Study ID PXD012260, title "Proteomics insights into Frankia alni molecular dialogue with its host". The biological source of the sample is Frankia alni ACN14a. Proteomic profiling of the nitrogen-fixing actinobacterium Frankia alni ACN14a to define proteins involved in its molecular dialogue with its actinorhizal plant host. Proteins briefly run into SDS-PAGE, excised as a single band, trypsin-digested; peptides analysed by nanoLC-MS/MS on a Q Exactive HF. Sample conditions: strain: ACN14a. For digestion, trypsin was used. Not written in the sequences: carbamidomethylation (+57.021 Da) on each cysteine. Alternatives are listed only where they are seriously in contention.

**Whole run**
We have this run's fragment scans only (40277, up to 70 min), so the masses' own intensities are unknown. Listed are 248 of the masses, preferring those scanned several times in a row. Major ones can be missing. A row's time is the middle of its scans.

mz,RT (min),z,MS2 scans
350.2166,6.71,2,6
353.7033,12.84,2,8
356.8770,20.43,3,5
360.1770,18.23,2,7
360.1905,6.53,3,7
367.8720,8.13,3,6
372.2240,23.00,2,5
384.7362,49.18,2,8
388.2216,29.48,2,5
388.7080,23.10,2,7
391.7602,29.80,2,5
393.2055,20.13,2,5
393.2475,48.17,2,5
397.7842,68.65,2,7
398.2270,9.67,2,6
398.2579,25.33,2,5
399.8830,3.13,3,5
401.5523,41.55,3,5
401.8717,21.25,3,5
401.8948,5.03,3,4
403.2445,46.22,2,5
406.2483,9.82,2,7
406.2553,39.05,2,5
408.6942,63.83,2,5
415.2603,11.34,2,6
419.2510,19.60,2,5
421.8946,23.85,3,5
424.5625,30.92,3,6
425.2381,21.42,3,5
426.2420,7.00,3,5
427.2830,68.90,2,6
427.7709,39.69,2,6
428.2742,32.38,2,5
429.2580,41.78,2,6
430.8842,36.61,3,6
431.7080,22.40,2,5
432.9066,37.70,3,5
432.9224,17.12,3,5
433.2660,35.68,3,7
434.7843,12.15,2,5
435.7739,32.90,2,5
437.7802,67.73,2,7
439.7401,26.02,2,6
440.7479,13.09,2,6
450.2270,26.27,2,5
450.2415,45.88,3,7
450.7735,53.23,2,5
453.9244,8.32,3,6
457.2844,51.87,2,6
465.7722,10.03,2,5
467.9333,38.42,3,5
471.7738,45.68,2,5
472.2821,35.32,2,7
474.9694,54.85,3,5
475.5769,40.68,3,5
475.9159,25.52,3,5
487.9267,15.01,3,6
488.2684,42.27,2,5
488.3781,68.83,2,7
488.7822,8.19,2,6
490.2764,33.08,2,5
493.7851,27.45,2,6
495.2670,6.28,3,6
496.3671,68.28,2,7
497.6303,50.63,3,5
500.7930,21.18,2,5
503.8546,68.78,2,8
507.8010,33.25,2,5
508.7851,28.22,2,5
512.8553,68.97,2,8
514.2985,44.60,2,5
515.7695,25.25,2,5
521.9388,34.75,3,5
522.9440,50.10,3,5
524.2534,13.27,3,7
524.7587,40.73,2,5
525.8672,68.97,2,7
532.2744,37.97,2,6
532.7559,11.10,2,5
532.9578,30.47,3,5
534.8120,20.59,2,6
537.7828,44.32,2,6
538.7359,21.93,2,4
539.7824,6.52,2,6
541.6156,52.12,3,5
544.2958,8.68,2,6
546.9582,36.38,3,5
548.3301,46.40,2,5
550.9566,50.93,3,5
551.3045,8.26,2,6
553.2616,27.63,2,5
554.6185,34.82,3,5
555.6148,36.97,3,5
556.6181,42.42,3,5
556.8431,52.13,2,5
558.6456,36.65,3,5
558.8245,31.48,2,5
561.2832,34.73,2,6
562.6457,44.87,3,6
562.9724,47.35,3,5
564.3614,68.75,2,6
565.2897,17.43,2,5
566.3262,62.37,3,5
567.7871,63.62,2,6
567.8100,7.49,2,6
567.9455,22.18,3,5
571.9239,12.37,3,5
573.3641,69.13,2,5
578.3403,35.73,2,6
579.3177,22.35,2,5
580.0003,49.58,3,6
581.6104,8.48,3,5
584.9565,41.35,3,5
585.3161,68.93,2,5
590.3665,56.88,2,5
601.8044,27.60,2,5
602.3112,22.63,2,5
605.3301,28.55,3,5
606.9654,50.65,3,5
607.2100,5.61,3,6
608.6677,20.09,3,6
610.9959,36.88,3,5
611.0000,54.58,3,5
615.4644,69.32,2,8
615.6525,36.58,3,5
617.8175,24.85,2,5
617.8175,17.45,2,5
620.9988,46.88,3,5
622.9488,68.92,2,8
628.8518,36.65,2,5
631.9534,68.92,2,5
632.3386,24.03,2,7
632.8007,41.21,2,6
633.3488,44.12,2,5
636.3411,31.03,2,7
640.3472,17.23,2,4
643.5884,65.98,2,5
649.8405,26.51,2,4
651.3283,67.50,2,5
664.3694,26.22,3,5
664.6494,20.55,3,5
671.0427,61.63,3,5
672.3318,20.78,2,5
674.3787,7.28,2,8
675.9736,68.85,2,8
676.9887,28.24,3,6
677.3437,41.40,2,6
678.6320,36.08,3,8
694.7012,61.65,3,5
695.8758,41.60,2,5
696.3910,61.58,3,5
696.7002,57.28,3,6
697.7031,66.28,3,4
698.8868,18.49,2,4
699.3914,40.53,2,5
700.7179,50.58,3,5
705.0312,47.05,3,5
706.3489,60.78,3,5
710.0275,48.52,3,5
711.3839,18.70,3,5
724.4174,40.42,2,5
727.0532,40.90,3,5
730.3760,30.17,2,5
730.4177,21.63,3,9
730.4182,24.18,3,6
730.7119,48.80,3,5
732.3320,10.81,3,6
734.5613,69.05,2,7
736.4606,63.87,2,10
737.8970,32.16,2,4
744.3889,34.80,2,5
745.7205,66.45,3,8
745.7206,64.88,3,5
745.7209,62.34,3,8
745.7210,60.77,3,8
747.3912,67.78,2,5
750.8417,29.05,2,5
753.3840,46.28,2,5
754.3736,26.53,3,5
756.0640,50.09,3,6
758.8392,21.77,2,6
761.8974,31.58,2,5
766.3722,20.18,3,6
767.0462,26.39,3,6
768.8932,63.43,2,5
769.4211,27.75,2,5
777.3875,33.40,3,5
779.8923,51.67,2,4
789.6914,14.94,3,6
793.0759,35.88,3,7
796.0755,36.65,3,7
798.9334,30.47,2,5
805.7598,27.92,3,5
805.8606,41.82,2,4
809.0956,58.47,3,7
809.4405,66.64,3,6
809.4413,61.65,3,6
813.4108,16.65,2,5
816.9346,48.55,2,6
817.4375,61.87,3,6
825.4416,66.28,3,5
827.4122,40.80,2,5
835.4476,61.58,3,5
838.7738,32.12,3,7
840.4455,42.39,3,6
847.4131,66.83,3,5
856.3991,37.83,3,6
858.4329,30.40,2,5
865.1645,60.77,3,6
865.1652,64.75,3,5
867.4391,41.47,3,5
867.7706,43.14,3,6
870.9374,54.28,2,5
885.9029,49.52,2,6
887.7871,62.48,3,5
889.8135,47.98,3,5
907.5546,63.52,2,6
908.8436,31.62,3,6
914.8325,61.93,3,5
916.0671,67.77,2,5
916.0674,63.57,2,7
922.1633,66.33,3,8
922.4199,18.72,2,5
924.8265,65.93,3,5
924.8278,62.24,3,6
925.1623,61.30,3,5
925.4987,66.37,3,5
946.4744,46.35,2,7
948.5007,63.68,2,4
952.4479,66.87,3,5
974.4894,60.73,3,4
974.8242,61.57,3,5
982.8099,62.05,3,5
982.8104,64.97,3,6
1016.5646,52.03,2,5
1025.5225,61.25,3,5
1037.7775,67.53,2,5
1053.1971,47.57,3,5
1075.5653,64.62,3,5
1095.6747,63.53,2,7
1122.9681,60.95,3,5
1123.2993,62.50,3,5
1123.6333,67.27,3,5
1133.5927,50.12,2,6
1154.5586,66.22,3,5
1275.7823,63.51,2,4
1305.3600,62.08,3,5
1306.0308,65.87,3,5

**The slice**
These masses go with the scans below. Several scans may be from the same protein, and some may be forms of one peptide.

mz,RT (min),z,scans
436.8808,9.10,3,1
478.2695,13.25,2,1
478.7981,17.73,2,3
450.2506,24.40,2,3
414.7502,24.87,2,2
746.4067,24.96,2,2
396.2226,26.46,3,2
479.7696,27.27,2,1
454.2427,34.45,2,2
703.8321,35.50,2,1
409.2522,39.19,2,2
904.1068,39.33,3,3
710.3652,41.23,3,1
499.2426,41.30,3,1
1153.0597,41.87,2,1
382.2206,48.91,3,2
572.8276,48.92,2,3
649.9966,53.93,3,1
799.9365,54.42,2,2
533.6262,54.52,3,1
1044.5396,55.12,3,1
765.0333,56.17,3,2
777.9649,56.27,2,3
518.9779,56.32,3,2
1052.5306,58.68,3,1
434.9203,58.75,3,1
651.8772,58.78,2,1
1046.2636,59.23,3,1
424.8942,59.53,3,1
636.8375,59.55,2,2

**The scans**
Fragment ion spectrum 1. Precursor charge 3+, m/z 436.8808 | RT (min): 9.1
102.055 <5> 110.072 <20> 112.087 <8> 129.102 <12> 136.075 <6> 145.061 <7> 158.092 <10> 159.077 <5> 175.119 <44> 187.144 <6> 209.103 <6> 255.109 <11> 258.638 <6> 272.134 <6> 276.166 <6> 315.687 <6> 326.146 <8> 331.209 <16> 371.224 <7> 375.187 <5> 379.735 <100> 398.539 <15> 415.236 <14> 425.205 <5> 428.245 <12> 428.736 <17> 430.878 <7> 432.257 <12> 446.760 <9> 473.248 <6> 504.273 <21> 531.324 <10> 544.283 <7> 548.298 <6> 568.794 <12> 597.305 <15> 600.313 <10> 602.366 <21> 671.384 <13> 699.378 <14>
Marked peaks:
y1 +R 175.119
y3 +GV 331.209
y8 2+ 446.760
y9 2+ +D 504.273
y10 2+ +E 568.794
y11 2+ +G 597.305
y11 3+ 398.539
y1-NH3 158.092
a2 145.061
precursor-H2O 3+ 430.878
E immonium 102.055
R-NH3 immonium 112.087
Y immonium 136.075
Potential peptides:
1) DGEDRYGGKGVR (confidence 99%)

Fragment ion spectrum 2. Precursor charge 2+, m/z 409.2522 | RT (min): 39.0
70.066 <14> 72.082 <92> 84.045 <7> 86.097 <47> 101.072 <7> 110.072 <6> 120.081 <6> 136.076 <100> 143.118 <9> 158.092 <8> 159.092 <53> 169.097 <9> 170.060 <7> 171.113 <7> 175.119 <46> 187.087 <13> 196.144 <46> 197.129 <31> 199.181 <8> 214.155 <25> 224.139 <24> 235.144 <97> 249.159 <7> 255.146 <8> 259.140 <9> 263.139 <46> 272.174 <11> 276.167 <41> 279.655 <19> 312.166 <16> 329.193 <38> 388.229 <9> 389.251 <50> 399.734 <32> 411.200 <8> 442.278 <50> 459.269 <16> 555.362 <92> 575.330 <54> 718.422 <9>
Marked peaks:
y1 +R 175.119
y2 +P 272.174
y3 +G 329.193
y4 +L 442.278
y5 +L 555.362
y6 +Y 718.422
b2 +VY 263.139
y1-NH3 158.092
y2-NH3 255.146
y3-NH3 312.166
a2 235.144
internal-LG-CO 143.118
internal-LG 171.113
P immonium 70.066
V immonium 72.082
L/I immonium 86.097
Y immonium 136.076
Potential peptides:
1) VYLLGPR (confidence 99%)

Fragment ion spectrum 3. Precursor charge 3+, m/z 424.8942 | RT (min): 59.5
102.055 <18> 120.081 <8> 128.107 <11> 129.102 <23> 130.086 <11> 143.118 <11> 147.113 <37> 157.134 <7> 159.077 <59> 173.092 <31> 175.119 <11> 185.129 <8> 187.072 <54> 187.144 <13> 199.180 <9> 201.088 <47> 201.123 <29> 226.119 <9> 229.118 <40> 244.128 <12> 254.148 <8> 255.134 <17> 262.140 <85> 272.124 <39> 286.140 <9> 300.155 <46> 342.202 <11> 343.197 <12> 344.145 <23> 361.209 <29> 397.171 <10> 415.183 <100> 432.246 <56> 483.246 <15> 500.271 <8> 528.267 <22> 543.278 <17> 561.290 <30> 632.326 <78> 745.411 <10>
Marked peaks:
y1 +K 147.113
y2 +D 262.140
y3 +V 361.209
y4 +A 432.246
y5 +E 561.290
y6 +A 632.326
y7 +I 745.411
b2 +DA 187.072
b3 +L 300.155
b4 +D 415.183
b5 +L 528.267
y1-H2O 129.102
y1-NH3 130.086
y2-H2O 244.128
y3-H2O 343.197
y5-H2O 543.278
b4-H2O 397.171
a2 159.077
a5 500.271
internal-AL-CO 157.134
internal-AE-CO 173.092
internal-AL 185.129
internal-AE 201.088
internal-LD-CO 201.123
internal-LD 229.118
internal-AEA 272.124
internal-AVD 286.140
internal-LDL 342.202
E immonium 102.055
Potential peptides:
1) DALDLIAEAVDK (confidence 99%)

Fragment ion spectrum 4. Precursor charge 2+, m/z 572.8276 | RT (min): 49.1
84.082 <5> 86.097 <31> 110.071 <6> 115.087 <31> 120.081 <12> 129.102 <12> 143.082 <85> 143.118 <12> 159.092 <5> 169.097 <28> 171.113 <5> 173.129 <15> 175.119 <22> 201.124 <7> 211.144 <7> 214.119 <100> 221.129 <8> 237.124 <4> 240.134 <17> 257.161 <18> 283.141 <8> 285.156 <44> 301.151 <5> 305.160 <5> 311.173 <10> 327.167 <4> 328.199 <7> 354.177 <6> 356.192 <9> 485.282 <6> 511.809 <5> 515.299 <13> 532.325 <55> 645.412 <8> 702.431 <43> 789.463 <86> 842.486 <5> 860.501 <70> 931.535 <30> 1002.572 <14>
Marked peaks:
y1 +R 175.119
y4 +PLF 532.325
y5 +L 645.412
y6 +G 702.431
y7 +S 789.463
y8 +A 860.501
y9 +A 931.535
y10 +A 1002.572
b2 +AA 143.082
b3 +A 214.119
b4 +A 285.156
b5 +A 356.192
y2-NH3 305.160
y4-NH3 515.299
y8-H2O 842.486
a2 115.087
a4 257.161
a5 328.199
internal-GL-CO 143.118
internal-GL 171.113
internal-LP 211.144
internal-AAAS 301.151
L/I immonium 86.097
F immonium 120.081
Potential peptides:
1) AAAAASGLPLFR (confidence 99%)

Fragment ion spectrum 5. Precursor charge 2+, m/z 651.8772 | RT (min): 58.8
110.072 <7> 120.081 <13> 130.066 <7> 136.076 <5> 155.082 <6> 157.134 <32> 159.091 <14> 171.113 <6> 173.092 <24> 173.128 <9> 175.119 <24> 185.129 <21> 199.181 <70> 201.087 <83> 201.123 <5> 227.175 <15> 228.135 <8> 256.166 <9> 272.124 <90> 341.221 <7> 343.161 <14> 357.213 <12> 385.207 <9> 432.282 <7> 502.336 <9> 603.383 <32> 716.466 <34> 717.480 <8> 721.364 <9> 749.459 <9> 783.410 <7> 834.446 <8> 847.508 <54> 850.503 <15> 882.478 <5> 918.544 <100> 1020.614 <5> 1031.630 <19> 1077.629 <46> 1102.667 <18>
Marked peaks:
y1 +R 175.119
y4 +TLL 502.336
y5 +T 603.383
y6 +I 716.466
y7 +M 847.508
y8 +A 918.544
y9 +I 1031.630
y10 +A 1102.667
b2 +AE 201.087
b3 +A 272.124
b4 +I 385.207
b8-H2O 783.410
a2 173.092
a4 357.213
internal-AI-CO 157.134
internal-AI 185.129
internal-AIA 256.166
Potential peptides:
1) AEAIAMITTLLR (confidence 99%)
Looks chimeric with: LIGGLTGFLATLK, charge 2, m/z 652.40; its peaks: b2 227.175, b4 341.221, y4 432.282, y7 749.459, y8 850.503, y10 1020.614, y11 1077.629

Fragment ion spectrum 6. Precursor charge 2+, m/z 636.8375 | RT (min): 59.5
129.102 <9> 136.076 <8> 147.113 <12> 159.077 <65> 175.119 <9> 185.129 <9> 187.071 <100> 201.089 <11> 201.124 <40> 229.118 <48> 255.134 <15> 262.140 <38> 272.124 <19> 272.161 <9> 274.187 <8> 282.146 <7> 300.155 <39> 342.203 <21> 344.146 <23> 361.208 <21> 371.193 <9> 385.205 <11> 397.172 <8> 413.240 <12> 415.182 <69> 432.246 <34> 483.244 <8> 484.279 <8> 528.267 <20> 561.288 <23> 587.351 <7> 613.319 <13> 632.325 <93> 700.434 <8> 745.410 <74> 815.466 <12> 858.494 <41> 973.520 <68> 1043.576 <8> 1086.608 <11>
The same neutral mass as scan 3, in a different charge state and at about the same time. The peaks in common include that scan's b5, y1, y2, y3, y4, y5, y6 and y7.
Marked peaks:
y1 +K 147.113
y2 +D 262.140
y3 +V 361.208
y4 +A 432.246
y5 +E 561.288
y6 +A 632.325
y7 +I 745.410
y8 +L 858.494
y9 +D 973.520
y10 +L 1086.608
b2 +DA 187.071
b3 +L 300.155
b4 +D 415.182
b5 +L 528.267
y1-H2O 129.102
b3-H2O 282.146
b4-H2O 397.172
a2 159.077
a3 272.161
internal-AL 185.129
internal-AE 201.089
internal-LD-CO 201.124
internal-LD 229.118
internal-AEA 272.124
internal-LDL 342.203
internal-AEAV 371.193
internal-IAEA 385.205
internal-ALDL 413.240
Potential peptides:
1) DALDLIAEAVDK (confidence 99%)

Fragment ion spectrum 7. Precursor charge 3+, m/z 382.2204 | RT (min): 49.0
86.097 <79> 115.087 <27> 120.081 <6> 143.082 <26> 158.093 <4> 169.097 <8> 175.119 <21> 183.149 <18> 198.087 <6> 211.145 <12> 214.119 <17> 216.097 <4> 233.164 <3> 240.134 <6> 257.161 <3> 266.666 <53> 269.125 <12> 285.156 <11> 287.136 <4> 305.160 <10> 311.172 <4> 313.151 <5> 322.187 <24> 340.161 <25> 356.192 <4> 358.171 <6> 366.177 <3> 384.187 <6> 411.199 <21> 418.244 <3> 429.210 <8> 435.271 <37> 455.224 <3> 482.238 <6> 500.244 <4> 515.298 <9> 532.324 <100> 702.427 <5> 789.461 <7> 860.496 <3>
The same neutral mass as scan 4, in a different charge state and at about the same time. Recurring here: scan 4's b3, b4, b5, y1, y4, y6, y7 and y8.
Marked peaks:
y1 +R 175.119
y2 +F 322.187
y3 +L 435.271
y4 +P 532.324
y4 2+ 266.666
y6 +GL 702.427
y7 +S 789.461
y8 +A 860.496
b2 +AA 143.082
b3 +A 214.119
b4 +A 285.156
b5 +A 356.192
b7 +SG 500.244
y1-NH3 158.093
y2-NH3 305.160
y3-NH3 418.244
y4-NH3 515.298
b7-H2O 482.238
a2 115.087
a4 257.161
internal-LP-CO 183.149
internal-ASG-H2O 198.087
internal-LP 211.145
internal-ASG 216.097
internal-AASG 287.136
L/I immonium 86.097
F immonium 120.081
Potential peptides:
1) AAAAASGLPLFR (confidence 99%)

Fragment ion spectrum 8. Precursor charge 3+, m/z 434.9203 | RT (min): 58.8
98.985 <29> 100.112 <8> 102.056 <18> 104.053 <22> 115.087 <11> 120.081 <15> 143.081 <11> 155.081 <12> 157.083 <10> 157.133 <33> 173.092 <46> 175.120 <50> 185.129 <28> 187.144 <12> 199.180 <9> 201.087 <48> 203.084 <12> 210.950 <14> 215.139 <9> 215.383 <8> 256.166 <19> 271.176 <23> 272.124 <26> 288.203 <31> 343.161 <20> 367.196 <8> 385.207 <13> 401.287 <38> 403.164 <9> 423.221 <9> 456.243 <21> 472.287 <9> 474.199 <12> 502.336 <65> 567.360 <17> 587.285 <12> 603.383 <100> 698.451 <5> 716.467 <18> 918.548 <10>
The same neutral mass as scan 5, at another charge and at about the same time. Recurring here: that scan's b2, b3, b4, y1, y4, y5, y6 and y8.
Marked peaks:
y1 +R 175.120
y2 +L 288.203
y3 +L 401.287
y4 +T 502.336
y5 +T 603.383
y6 +I 716.467
y8 +AM 918.548
b2 +AE 201.087
b3 +A 272.124
b4 +I 385.207
b5 +A 456.243
b6 +M 587.285
y2-NH3 271.176
y6-H2O 698.451
b4-H2O 367.196
a2 173.092
internal-AI-CO 157.133
internal-AI 185.129
internal-IT-CO 187.144
internal-AM 203.084
internal-IT 215.139
internal-AIA 256.166
E immonium 102.056
M immonium 104.053
Potential peptides:
1) AEAIAMITTLLR (confidence 99%)

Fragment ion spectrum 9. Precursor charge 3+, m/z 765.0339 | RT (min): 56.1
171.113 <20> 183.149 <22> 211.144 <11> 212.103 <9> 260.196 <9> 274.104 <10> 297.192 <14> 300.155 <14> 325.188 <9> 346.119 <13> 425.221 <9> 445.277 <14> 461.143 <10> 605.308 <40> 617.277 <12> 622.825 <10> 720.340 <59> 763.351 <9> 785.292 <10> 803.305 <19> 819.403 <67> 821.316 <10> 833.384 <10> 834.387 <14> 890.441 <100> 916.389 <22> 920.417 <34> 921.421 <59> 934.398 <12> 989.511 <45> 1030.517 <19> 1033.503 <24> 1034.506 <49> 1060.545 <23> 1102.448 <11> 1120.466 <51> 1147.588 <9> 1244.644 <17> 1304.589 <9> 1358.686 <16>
Marked peaks:
y2 +IK 260.196
y4 +GQ 445.277
y5 +C 605.308
y6 +D 720.340
y7 +V 819.403
y8 +A 890.441
y9 +V 989.511
y10 +A 1060.545
b3 +SGE 274.104
b8 821.316
b9 +I 934.398
b11 +AD 1120.466
b13 +LA 1304.589
b8-H2O 803.305
b9-H2O 916.389
b11-H2O 1102.448
internal-AV 171.113
internal-IAD 300.155
internal-CGQ 346.119
internal-DCGQ 461.143
Potential peptides:
1) SGETEDTTIADLAVAVDCGQIK (confidence 99%)

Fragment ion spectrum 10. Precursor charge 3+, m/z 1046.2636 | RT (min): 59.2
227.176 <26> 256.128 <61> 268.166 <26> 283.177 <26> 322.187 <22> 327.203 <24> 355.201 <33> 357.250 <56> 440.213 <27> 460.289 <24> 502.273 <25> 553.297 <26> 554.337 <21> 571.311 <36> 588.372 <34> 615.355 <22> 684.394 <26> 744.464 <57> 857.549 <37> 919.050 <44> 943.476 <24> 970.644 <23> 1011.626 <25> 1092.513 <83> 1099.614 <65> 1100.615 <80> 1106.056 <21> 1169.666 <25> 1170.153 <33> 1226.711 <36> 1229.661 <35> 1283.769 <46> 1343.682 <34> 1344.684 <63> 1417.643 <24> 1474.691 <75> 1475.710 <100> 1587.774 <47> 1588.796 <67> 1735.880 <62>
Marked peaks:
y6 588.372
y8 +GV 744.464
y9 +L 857.549
y14 1283.769
y20 2+ 919.050
y25 2+ 1169.666
b2 +LL 227.176
b5 +DQT 571.311
b6 +L 684.394
b5-H2O 553.297
internal-GTP 256.128
internal-PGK 283.177
Potential peptides:
1) LLDQTLIDLDGTPGKSALGANALLGVSLAVAK picked at isotope +2 (confidence 90%)

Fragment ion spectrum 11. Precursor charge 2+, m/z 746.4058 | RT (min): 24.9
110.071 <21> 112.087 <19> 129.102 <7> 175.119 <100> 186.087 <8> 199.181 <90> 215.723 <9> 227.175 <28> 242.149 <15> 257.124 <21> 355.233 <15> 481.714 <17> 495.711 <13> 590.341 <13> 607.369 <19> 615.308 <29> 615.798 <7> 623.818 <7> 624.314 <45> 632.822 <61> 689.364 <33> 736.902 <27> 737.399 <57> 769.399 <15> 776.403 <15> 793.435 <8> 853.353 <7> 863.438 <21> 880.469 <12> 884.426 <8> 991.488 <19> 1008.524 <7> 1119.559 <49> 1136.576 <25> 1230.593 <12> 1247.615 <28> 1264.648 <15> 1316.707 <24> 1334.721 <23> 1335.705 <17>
Marked peaks: -
Potential peptides: no confident match

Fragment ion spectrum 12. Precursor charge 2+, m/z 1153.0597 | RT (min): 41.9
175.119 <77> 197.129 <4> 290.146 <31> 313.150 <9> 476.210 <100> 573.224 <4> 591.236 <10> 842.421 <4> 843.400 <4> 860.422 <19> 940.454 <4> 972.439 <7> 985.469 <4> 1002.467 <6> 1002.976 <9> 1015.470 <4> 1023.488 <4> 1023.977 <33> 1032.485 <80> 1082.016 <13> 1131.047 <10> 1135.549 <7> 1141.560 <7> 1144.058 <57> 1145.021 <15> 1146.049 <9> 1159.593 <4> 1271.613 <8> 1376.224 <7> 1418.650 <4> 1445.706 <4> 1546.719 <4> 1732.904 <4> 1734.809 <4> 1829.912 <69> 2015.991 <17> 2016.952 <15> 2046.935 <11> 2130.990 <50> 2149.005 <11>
Marked peaks:
y1 +R 175.119
y2 +D 290.146
y4 +GE 476.210
y5 +D 591.236
y7 +LR 860.422
y10 +AVE 1159.593
y18 2+ 940.454
y20 2+ +PS 1032.485
y21 2+ +V 1082.016
b16 1445.706
b19 +LRD 1829.912
b21 +GE 2015.991
b22 +D 2130.990
y5-H2O 573.224
y7-H2O 842.421
y7-NH3 843.400
y8-NH3 972.439
y10-H2O 1141.560
y12-NH3 1418.650
y14-NH3 1546.719
y16-NH3 1734.809
y20-NH3 2046.935
y20-H2O 2+ 1023.488
y20-NH3 2+ 1023.977
precursor-H2O 2+ 1144.058
internal-VP 197.129
internal-PSGA 313.150
Potential peptides:
1) AAVPSGASTGAFEAVELRDGEDR (confidence 90%)

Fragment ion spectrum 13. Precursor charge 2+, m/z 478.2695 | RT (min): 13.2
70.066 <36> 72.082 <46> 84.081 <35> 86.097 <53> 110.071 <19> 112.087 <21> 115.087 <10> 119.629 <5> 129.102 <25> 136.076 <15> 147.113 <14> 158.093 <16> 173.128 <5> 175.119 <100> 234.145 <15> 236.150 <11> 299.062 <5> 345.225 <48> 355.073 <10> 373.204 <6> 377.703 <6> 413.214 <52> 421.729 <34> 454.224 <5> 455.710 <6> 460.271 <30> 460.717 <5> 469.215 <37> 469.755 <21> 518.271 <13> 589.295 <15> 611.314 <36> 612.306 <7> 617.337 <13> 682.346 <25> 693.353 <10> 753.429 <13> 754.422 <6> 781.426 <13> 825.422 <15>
Marked peaks:
y1 +R 175.119
y3 +AV 345.225
y5 +ED 589.295
y6 2+ +R 373.204
y7 2+ +P 421.729
b5 611.314
b6 +A 682.346
b7 +V 781.426
y1-NH3 158.093
y7-NH3 825.422
y7-NH3 2+ 413.214
a7 753.429
precursor-NH3 2+ 469.755
P immonium 70.066
V immonium 72.082
L/I immonium 86.097
R-NH3 immonium 112.087
Potential peptides:
1) IPREDAVR (confidence 99%)

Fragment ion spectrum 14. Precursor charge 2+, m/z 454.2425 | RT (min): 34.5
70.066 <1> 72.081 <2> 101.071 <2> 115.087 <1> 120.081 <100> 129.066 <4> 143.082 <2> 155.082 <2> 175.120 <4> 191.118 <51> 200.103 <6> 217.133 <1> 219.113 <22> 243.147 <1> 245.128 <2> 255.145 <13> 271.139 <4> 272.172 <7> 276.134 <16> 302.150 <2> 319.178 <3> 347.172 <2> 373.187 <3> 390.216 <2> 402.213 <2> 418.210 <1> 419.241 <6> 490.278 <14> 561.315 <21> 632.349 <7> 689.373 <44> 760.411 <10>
Marked peaks:
y1 +R 175.120
y2 +P 272.172
y3 +F 419.241
y4 +A 490.278
y5 +A 561.315
y6 +A 632.349
y7 +G 689.373
y8 +A 760.411
b2 +FA 219.113
b3 +G 276.134
b4 +A 347.172
b5 +A 418.210
y2-NH3 255.145
y3-NH3 402.213
a2 191.118
a4 319.178
a5 390.216
internal-AG-CO 101.071
internal-AA-CO 115.087
internal-AG 129.066
internal-AA 143.082
internal-AGA 200.103
internal-FP-CO 217.133
internal-FP 245.128
internal-AGAA 271.139
P immonium 70.066
F immonium 120.081
Potential peptides:
1) FAGAAAFPR (confidence 99%)

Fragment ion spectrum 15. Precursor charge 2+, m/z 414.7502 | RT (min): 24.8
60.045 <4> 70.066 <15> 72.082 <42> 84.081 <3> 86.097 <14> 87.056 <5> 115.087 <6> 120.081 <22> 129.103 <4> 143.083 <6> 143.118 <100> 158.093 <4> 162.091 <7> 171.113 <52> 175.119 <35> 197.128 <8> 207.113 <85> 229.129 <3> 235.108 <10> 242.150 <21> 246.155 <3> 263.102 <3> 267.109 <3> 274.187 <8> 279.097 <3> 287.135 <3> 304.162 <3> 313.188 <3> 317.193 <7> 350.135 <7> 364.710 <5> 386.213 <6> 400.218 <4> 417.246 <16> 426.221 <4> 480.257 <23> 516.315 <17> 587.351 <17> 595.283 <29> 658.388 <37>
Marked peaks:
y1 +R 175.119
y2 +E 304.162
y3 +I 417.246
y4 +V 516.315
y5 +A 587.351
y6 +A 658.388
b2 +AV 171.113
b3 +A 242.150
b4 +A 313.188
y1-NH3 158.093
y2-NH3 287.135
y3-NH3 400.218
a2 143.118
internal-AA-CO 115.087
internal-AA 143.083
V immonium 72.082
L/I immonium 86.097
Potential peptides:
1) AVAAVIER (confidence 99%)

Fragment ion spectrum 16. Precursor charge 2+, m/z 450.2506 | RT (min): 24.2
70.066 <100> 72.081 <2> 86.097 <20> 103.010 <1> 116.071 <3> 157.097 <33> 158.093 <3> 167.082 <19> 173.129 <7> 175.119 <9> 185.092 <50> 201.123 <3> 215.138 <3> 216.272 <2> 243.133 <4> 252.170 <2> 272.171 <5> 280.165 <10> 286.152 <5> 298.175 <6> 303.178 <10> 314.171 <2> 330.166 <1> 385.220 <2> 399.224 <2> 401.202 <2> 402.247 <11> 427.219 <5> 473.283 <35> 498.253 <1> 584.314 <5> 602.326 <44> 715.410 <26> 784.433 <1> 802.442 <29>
Marked peaks:
y1 +R 175.119
y3 +GA 303.178
y4 +V 402.247
y5 +A 473.283
y6 +E 602.326
y7 +I 715.410
y8 +S 802.442
b2 +PS 185.092
b3 +I 298.175
b4 +E 427.219
b5 +A 498.253
y1-NH3 158.093
y3-NH3 286.152
y4-NH3 385.220
y6-H2O 584.314
y8-H2O 784.433
b2-H2O 167.082
b3-H2O 280.165
a2 157.097
a4 399.224
internal-SI-CO 173.129
internal-SI 201.123
internal-IE-CO 215.138
internal-IE 243.133
internal-IEA 314.171
internal-SIE 330.166
internal-SIEA 401.202
P immonium 70.066
V immonium 72.081
L/I immonium 86.097
Potential peptides:
1) PSIEAVGAR (confidence 99%)

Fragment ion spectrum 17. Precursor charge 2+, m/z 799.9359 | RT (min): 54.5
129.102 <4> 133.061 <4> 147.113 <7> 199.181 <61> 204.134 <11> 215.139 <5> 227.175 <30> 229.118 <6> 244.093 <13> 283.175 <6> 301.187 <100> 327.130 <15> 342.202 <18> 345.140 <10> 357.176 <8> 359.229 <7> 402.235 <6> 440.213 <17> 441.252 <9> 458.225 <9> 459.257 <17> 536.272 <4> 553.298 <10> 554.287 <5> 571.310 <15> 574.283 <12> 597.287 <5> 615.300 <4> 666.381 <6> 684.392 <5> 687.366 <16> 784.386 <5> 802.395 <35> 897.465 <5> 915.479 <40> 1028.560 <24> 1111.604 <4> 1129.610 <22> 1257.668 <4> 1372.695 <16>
Marked peaks:
y1 +K 147.113
y2 +G 204.134
y3 +P 301.187
y4 +T 402.235
y5 +G 459.257
y6 +D 574.283
y7 +L 687.366
y8 +D 802.395
y9 +I 915.479
y10 +L 1028.560
y11 +T 1129.610
y12 +Q 1257.668
y13 +D 1372.695
b2 +LL 227.175
b3 +D 342.202
b5 +QT 571.310
b6 +L 684.392
y1-H2O 129.102
y3-H2O 283.175
y8-H2O 784.386
y9-H2O 897.465
y11-H2O 1111.604
b5-H2O 553.298
b5-NH3 554.287
b6-H2O 666.381
a2 199.181
internal-TL 215.139
internal-LD 229.118
internal-DQ 244.093
internal-DQT-H2O 327.130
internal-DQT 345.140
internal-LDQ 357.176
internal-LDQT 458.225
Potential peptides:
1) LLDQTLIDLDGTPGK (confidence 99%)

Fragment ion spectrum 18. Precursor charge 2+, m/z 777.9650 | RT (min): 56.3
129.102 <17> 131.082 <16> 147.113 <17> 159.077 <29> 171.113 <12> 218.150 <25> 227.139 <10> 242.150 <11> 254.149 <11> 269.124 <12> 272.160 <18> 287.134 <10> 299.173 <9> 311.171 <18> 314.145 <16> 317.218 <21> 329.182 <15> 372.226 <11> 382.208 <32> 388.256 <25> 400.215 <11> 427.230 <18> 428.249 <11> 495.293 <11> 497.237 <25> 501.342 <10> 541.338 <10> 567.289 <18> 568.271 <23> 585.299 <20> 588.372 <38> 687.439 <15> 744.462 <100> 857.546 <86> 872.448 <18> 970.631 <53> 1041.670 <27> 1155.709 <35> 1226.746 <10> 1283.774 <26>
Marked peaks:
y1 +K 147.113
y2 +A 218.150
y3 +V 317.218
y4 +A 388.256
y5 +L 501.342
y6 +S 588.372
y7 +V 687.439
y8 +G 744.462
y9 +L 857.546
y10 +L 970.631
y11 +A 1041.670
y12 +N 1155.709
y13 +A 1226.746
y14 +G 1283.774
b2 +SA 159.077
b3 +L 272.160
b4 +G 329.182
b5 +A 400.215
b7 +NA 585.299
y1-H2O 129.102
b3-H2O 254.149
b4-H2O 311.171
b5-H2O 382.208
b6-NH3 497.237
b7-H2O 567.289
b7-NH3 568.271
a2 131.082
a5 372.226
internal-LG 171.113
internal-ALG 242.150
internal-NAL 299.173
internal-GANA 314.145
Potential peptides:
1) SALGANALLGVSLAVAK (confidence 99%)

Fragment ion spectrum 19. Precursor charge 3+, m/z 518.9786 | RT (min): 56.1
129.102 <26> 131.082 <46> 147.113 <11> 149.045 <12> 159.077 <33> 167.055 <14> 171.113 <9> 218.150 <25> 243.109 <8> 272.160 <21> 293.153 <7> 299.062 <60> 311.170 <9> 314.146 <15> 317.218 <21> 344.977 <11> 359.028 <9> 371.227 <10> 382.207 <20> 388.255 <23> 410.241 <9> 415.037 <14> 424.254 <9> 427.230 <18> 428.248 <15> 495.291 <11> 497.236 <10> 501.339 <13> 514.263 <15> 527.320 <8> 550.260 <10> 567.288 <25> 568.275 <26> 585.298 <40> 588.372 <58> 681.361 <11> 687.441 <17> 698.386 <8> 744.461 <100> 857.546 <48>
The same neutral mass as scan 18, at another charge and at about the same time. The peaks in common include that scan's y2, y3, y4, y5, y6, y7, y8 and y9.
Marked peaks:
y1 +K 147.113
y2 +A 218.150
y3 +V 317.218
y4 +A 388.255
y5 +L 501.339
y6 +S 588.372
y7 +V 687.441
y8 +G 744.461
y9 +L 857.546
b2 +SA 159.077
b3 +L 272.160
b6 +GAN 514.263
b7 +A 585.298
b8 +L 698.386
y1-H2O 129.102
y4-NH3 371.227
b4-H2O 311.170
b5-H2O 382.207
b6-NH3 497.236
b7-H2O 567.288
b7-NH3 568.275
b8-NH3 681.361
a2 131.082
internal-LG 171.113
internal-GAN 243.109
internal-GANA 314.146
Potential peptides:
1) SALGANALLGVSLAVAK (confidence 99%)

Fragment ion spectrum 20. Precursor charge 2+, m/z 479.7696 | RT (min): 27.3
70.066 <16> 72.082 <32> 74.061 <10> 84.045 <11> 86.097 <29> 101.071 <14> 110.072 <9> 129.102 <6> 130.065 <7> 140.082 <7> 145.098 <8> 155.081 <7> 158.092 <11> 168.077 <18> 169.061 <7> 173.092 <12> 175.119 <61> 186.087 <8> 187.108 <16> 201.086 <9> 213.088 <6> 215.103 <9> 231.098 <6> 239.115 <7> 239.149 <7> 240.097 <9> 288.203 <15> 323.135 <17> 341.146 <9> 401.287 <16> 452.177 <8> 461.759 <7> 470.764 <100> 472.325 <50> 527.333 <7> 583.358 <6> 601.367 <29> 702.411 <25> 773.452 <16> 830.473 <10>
Marked peaks:
y1 +R 175.119
y2 +I 288.203
y3 +L 401.287
y4 +A 472.325
y5 +E 601.367
y6 +T 702.411
y7 +A 773.452
y8 +G 830.473
b2 +QG 186.087
y5-H2O 583.358
b2-H2O 168.077
b2-NH3 169.061
b3-H2O 239.115
b3-NH3 240.097
b4-NH3 341.146
a1 101.071
a2 158.092
precursor-H2O 2+ 470.764
internal-AT-CO 145.098
internal-AT-H2O 155.081
internal-AT 173.092
internal-EA 201.086
internal-TE-H2O 213.088
internal-TE 231.098
T immonium 74.061
E-H2O immonium 84.045
L/I immonium 86.097
Potential peptides:
1) QGATEALIR (confidence 99%)

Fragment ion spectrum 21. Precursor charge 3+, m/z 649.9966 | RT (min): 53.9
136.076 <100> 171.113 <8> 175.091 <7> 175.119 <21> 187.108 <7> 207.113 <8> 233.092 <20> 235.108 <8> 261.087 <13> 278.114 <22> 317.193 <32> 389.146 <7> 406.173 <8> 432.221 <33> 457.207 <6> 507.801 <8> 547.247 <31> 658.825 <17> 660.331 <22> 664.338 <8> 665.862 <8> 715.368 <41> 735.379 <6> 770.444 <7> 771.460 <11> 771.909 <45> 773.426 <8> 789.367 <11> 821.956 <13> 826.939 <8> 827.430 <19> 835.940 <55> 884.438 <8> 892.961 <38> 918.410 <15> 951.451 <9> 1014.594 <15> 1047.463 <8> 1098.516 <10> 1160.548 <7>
Marked peaks:
y1 +R 175.119
y3 +AA 317.193
y4 +D 432.221
y5 +D 547.247
y6 +L 660.331
y7 +E 789.367
y8 +E 918.410
y9 +E 1047.463
y10 +I 1160.548
y11 2+ +R 658.825
y12 2+ +L 715.368
y13 2+ +L 771.909
y14 2+ +Q 835.940
y15 2+ +N 892.961
b2 +YN 278.114
b3 +Q 406.173
y14-H2O 2+ 826.939
y14-NH3 2+ 827.430
b2-NH3 261.087
b3-NH3 389.146
Y immonium 136.076
Potential peptides:
1) YNQLLRIEEELDDAAR (confidence 99%)

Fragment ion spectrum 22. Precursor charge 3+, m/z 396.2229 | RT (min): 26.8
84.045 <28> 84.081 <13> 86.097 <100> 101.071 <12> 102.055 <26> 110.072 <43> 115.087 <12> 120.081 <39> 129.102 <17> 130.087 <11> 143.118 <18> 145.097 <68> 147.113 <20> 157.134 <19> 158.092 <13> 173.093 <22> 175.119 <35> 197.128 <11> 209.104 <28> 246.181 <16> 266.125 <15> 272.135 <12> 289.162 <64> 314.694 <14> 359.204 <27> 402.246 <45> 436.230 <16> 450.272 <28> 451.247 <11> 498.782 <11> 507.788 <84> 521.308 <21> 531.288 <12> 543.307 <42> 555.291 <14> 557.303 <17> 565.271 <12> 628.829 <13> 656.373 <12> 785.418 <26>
Marked peaks:
y1 +R 175.119
y3 +GG 289.162
y4 +I 402.246
y5 +E 531.288
y8 2+ +RDV 451.247
y9 2+ +L 507.788
y10 2+ +A 543.307
b2 +TA 173.093
b5 +LRD 557.303
b6 +V 656.373
b7 +E 785.418
y1-NH3 158.092
y3-NH3 272.135
y9-H2O 2+ 498.782
a2 145.097
E-H2O immonium 84.045
L/I immonium 86.097
E immonium 102.055
Potential peptides:
1) TALRDVEIGGR (confidence 99%)
Looks chimeric with: AHGLGETAGFVK, charge 3, m/z 396.21; its peaks: y1 147.113, b2 209.104, y2 246.181, b3 266.125, b5 436.230, y4 450.272, y5 521.308, b6 565.271

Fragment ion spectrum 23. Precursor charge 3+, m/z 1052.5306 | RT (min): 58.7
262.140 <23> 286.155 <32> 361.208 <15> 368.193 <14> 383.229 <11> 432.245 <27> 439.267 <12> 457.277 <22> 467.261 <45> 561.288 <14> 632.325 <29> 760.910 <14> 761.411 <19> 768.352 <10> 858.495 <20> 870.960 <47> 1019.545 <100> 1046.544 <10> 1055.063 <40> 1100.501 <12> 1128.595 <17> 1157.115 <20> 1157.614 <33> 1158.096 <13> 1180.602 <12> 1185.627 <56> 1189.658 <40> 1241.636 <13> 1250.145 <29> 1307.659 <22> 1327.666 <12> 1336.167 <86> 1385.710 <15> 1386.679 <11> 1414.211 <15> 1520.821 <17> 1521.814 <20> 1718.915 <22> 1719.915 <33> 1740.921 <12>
Compared with scan 3, this peptide measures about 1882.91 Da heavier. Recurring here: that scan's y2, y3, y4, y5 and y6.
Marked peaks:
y2 +DK 262.140
y3 +V 361.208
y4 +A 432.245
y5 +E 561.288
y6 +A 632.325
y8 +LI 858.495
y16 1740.921
y16 2+ 870.960
y19 2+ +PSL 1019.545
y20 2+ +A 1055.063
y21 2+ +F 1128.595
y22 2+ +G 1157.115
y23 2+ +G 1185.627
y24 2+ +E 1250.145
y25 2+ +D 1307.659
y26 2+ +G 1336.167
y27 2+ +V 1385.710
y28 2+ +G 1414.211
y24-NH3 2+ 1241.636
y26-NH3 2+ 1327.666
b5-H2O 368.193
b6-H2O 467.261
b9-H2O 768.352
b13-H2O 1100.501
precursor-H2O 3+ 1046.544
y22 2+ M+1 1157.614
Potential peptides:
1) GLGTGVGDEGGFAPSLPTNRDALDLIAEAVDK (confidence 99%)

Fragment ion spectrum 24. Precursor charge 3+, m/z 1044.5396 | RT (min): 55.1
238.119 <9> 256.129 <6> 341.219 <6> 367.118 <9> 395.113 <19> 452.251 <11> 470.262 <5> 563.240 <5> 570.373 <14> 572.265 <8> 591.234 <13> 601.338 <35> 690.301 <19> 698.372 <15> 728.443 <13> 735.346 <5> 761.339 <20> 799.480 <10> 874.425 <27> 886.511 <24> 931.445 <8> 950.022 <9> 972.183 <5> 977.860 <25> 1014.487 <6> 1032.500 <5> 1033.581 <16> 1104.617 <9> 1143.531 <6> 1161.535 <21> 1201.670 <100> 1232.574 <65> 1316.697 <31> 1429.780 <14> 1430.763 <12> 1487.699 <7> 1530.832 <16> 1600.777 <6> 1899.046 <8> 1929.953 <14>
Marked peaks: -
Potential peptides: no reliable match

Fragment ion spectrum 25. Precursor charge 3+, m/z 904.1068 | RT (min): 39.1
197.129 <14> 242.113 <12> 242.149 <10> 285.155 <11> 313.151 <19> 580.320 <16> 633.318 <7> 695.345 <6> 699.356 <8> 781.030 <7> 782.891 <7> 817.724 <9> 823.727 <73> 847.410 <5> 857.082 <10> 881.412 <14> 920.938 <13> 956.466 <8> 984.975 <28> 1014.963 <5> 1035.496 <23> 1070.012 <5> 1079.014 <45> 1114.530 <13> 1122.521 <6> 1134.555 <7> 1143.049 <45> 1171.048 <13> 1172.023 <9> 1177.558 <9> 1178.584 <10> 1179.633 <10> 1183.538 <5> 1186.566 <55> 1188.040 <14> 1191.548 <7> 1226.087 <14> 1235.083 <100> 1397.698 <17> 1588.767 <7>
Against scan 12, the neutral mass is about 405.19 Da heavier. Moved by the same mass, divided by the ion's charge: that scan's y1 to 580.320 (y5 here), y2 to 695.345 (y6 here), y4 to 881.412 (y8 here), y18 2+ to 1143.049 (y22 2+ here), y20 2+ to 1235.083 (y24 2+ here).
Marked peaks:
y5 580.320
y6 +D 695.345
y8 +GE 881.412
y11 2+ +LRD 633.318
y14 2+ +AVE 782.891
y15 2+ +E 847.410
y16 2+ +F 920.938
y17 2+ +A 956.466
y18 2+ +G 984.975
y19 2+ +T 1035.496
y20 2+ +S 1079.014
y21 2+ +A 1114.530
y22 2+ +G 1143.049
y23 2+ +S 1186.566
y24 2+ +P 1235.083
y24 3+ 823.727
b3 +AAV 242.149
y20-H2O 2+ 1070.012
y23-H2O 2+ 1177.558
y24-H2O 2+ 1226.087
internal-VP 197.129
internal-PSG 242.113
internal-PSGA 313.151
Potential peptides:
1) AAVPSGASTGAFEAVELRDGEDRYGGK (confidence 99%)

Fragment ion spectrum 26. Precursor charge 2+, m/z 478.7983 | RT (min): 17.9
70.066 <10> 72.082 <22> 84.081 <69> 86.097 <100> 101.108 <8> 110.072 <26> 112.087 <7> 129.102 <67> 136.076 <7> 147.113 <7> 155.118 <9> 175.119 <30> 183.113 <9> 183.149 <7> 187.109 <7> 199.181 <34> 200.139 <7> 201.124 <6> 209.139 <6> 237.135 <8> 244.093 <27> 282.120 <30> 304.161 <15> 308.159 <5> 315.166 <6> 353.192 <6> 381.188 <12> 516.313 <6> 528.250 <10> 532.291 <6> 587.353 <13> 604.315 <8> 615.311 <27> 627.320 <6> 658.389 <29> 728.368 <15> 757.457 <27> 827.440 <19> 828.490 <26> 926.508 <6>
Relative to scan 15, this peptide measures about 128.10 Da heavier. The peaks in common include scan 15's y1, y2, y4, y5 and y6.
Marked peaks:
y1 +R 175.119
y2 +E 304.161
y4 +VI 516.313
y5 +A 587.353
y6 +A 658.389
y7 +V 757.457
y8 +A 828.490
b2 +KA 200.139
b2-NH3 183.113
a1 101.108
V immonium 72.082
K-NH3 immonium 84.081
L/I immonium 86.097
R-NH3 immonium 112.087
Potential peptides:
1) KAVAAVIER (confidence 99%)
Looks chimeric with: IISGHVVTVSHER, charge 3, m/z 478.60; its peaks: y4 528.250, y5 627.320, y6 728.368, y7 827.440, y8 926.508

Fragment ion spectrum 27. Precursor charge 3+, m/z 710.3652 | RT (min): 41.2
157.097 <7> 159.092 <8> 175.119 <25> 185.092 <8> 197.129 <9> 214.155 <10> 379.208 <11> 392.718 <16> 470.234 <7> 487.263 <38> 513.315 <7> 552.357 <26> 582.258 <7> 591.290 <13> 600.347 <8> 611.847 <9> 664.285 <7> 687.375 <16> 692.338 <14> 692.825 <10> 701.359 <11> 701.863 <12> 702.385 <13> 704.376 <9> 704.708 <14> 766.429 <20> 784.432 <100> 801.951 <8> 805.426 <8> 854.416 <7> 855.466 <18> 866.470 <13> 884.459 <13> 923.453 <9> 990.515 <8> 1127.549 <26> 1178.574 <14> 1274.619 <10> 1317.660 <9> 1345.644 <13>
Marked peaks:
y1 +R 175.119
y4 +PTN 487.263
y5 +L 600.347
y6 +S 687.375
y7 +P 784.432
y7 2+ 392.718
y8 +A 855.466
b10 884.459
b13 +EGG 1127.549
b14 +F 1274.619
b15 +A 1345.644
y4-NH3 470.234
y7-H2O 766.429
a15 1317.660
internal-GV 157.097
internal-PS 185.092
Potential peptides:
1) ARGLGTGVGDEGGFAPSLPTNR (confidence 90%)

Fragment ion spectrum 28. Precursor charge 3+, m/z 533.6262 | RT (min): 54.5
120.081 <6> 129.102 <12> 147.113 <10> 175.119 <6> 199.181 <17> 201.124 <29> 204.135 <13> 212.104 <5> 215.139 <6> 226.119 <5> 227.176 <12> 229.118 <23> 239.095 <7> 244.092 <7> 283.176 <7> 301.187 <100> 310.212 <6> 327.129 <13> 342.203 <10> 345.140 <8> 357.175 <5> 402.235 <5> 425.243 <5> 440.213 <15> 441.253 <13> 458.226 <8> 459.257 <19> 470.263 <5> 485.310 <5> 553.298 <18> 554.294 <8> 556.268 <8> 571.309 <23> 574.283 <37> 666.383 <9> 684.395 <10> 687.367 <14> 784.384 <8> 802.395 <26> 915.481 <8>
Same neutral mass as scan 17, in a different charge state and at about the same time. Shared peaks include scan 17's y2, y3, y4, y5, y6, y7, y8 and y9.
Marked peaks:
y1 +K 147.113
y2 +G 204.135
y3 +P 301.187
y4 +T 402.235
y5 +G 459.257
y6 +D 574.283
y7 +L 687.367
y8 +D 802.395
y9 +I 915.481
b2 +LL 227.176
b3 +D 342.203
b4 +Q 470.263
b5 +T 571.309
b6 +L 684.395
y1-H2O 129.102
y3-H2O 283.176
y6-H2O 556.268
y8-H2O 784.384
b5-H2O 553.298
b6-H2O 666.383
a2 199.181
internal-LD-CO 201.124
internal-TL 215.139
internal-LD 229.118
internal-DQ 244.092
internal-DQT-H2O 327.129
internal-DQT 345.140
internal-LDQ 357.175
internal-LDQT 458.226
Potential peptides:
1) LLDQTLIDLDGTPGK (confidence 99%)

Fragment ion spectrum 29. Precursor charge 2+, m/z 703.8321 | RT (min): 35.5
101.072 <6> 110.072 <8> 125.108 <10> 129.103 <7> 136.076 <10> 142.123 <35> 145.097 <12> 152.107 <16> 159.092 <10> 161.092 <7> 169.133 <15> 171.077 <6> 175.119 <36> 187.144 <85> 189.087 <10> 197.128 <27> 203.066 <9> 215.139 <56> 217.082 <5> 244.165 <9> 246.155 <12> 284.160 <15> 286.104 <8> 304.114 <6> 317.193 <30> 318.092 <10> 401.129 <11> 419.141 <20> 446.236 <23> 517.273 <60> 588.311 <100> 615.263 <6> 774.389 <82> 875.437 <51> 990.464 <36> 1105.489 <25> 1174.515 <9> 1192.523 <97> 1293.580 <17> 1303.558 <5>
Marked peaks:
y1 +R 175.119
y2 +A 246.155
y3 +A 317.193
y4 +E 446.236
y5 +A 517.273
y6 +A 588.311
y7 +W 774.389
y8 +T 875.437
y9 +D 990.464
y10 +D 1105.489
y11 +S 1192.523
y12 +T 1293.580
b2 +LT 215.139
y11-H2O 1174.515
b2-H2O 197.128
b3-H2O 284.160
b6-H2O 615.263
a2 187.144
internal-TS-CO 161.092
internal-TS-H2O 171.077
internal-TS 189.087
internal-SD 203.066
internal-DT 217.082
internal-TSD-H2O 286.104
internal-TSD 304.114
internal-SDD 318.092
internal-TSDD 419.141
W immonium 159.092
Potential peptides:
1) LTSDDTWAAEAAR (confidence 99%)

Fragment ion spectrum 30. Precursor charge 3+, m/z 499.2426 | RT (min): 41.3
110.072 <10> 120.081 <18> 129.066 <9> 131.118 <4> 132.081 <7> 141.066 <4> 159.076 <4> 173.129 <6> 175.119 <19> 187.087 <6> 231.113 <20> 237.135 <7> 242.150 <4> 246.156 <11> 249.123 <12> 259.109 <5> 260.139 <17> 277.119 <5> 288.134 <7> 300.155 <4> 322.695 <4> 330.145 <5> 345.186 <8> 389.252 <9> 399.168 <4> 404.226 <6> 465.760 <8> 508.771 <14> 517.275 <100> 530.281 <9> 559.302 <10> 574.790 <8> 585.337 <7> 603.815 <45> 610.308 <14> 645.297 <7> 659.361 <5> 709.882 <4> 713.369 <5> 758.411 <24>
Marked peaks:
y1 +R 175.119
y3 +IT 389.252
y6 2+ +RFD 404.226
y8 2+ +PE 517.275
y9 2+ +D 574.790
y10 2+ +A 610.308
b2 +EF 277.119
b2-H2O 259.109
b3-H2O 330.145
a2 249.123
internal-PERFD 645.297
F immonium 120.081
Potential peptides:
1) EFADPERFDITR (confidence 99%)

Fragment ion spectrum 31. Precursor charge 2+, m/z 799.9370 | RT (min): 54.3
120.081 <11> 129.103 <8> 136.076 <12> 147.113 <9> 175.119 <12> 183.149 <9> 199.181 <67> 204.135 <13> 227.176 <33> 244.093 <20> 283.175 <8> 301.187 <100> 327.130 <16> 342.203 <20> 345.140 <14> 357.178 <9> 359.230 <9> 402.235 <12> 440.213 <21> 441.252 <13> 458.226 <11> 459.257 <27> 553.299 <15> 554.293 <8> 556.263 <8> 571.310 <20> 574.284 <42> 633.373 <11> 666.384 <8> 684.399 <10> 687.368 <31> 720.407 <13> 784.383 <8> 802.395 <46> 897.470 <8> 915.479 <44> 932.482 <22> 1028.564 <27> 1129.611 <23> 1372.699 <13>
Same precursor as scan 17 and at about the same time. Shared peaks include scan 17's y5, y6, y7, y8, y9, y10, y11 and y13.
Marked peaks:
y1 +K 147.113
y2 +G 204.135
y3 +P 301.187
y4 +T 402.235
y5 +G 459.257
y6 +D 574.284
y7 +L 687.368
y8 +D 802.395
y9 +I 915.479
y10 +L 1028.564
y11 +T 1129.611
y13 +DQ 1372.699
b2 +LL 227.176
b3 +D 342.203
b5 +QT 571.310
b6 +L 684.399
y1-H2O 129.103
y3-H2O 283.175
y8-H2O 784.383
y9-H2O 897.470
b5-H2O 553.299
b6-H2O 666.384
a2 199.181
internal-DQ 244.093
internal-DQT-H2O 327.130
internal-DQT 345.140
internal-LDQ 357.178
internal-LDQT 458.226
Potential peptides:
1) LLDQTLIDLDGTPGK (confidence 99%)

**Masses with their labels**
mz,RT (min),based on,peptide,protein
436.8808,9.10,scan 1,DGEDRYGGKGVR,eno
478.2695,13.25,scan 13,IPREDAVR,Cytochrome P450 (Q0RLA0)
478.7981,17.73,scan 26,KAVAAVIER,eno
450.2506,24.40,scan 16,PSIEAVGAR,eno
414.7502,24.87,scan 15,AVAAVIER,eno
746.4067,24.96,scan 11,unlabelled,-
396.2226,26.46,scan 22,TALRDVEIGGR,Cytochrome P450 (Q0RLA0)
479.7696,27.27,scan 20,QGATEALIR,Cytochrome P450 (Q0RLA0)
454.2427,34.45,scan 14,FAGAAAFPR,eno
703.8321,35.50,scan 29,LTSDDTWAAEAAR,PPM-type phosphatase domain-containing protein (Q0RBP3)
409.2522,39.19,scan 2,VYLLGPR,PPM-type phosphatase domain-containing protein (Q0RBP3)
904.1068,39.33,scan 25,AAVPSGASTGAFEAVELRDGEDRYGGK,eno
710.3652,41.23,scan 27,ARGLGTGVGDEGGFAPSLPTNR,eno
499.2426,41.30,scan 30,EFADPERFDITR,Cytochrome P450 (Q0RLA0)
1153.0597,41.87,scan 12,AAVPSGASTGAFEAVELRDGEDR,eno
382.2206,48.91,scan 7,AAAAASGLPLFR,eno
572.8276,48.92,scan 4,AAAAASGLPLFR,eno
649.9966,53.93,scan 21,YNQLLRIEEELDDAAR,eno
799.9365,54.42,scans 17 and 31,LLDQTLIDLDGTPGK,eno
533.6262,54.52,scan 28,LLDQTLIDLDGTPGK,eno
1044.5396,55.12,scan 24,unlabelled,-
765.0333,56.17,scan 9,SGETEDTTIADLAVAVDCGQIK,eno
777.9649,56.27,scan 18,SALGANALLGVSLAVAK,eno
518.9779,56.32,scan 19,SALGANALLGVSLAVAK,eno
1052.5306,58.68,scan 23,GLGTGVGDEGGFAPSLPTNRDALDLIAEAVDK,eno
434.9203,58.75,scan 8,AEAIAMITTLLR,Cytochrome P450 (Q0RLA0)
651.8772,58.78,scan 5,AEAIAMITTLLR,Cytochrome P450 (Q0RLA0)
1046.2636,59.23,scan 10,LLDQTLIDLDGTPGKSALGANALLGVSLAVAK picked at isotope +2,eno
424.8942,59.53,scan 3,DALDLIAEAVDK,eno
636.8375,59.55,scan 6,DALDLIAEAVDK,eno

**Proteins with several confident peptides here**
- Scans 1, 3, 4, 6, 7, 9, 10, 12, 14, 15, 16, 17, 18, 19, 21, 23, 25, 26, 27, 28 and 31: 16 peptides of Enolase (eno, Q0RCG8). These scans cover residues 2-10, 35-73, 88-131, 194-227, 364-385 and 398-422 of its 427 residues.
- Scans 2 and 29: 2 peptides of PPM-type phosphatase domain-containing protein (FRAAL6518, Q0RBP3). These scans cover residues 243-249 and 254-266 of its 369 residues.
- Scans 5, 8, 13, 20, 22 and 30: 5 peptides of Cytochrome P450 (FRAAL3061, Q0RLA0). These scans cover residues 153-160, 180-188, 288-298, 319-330 and 354-365 of its 394 residues.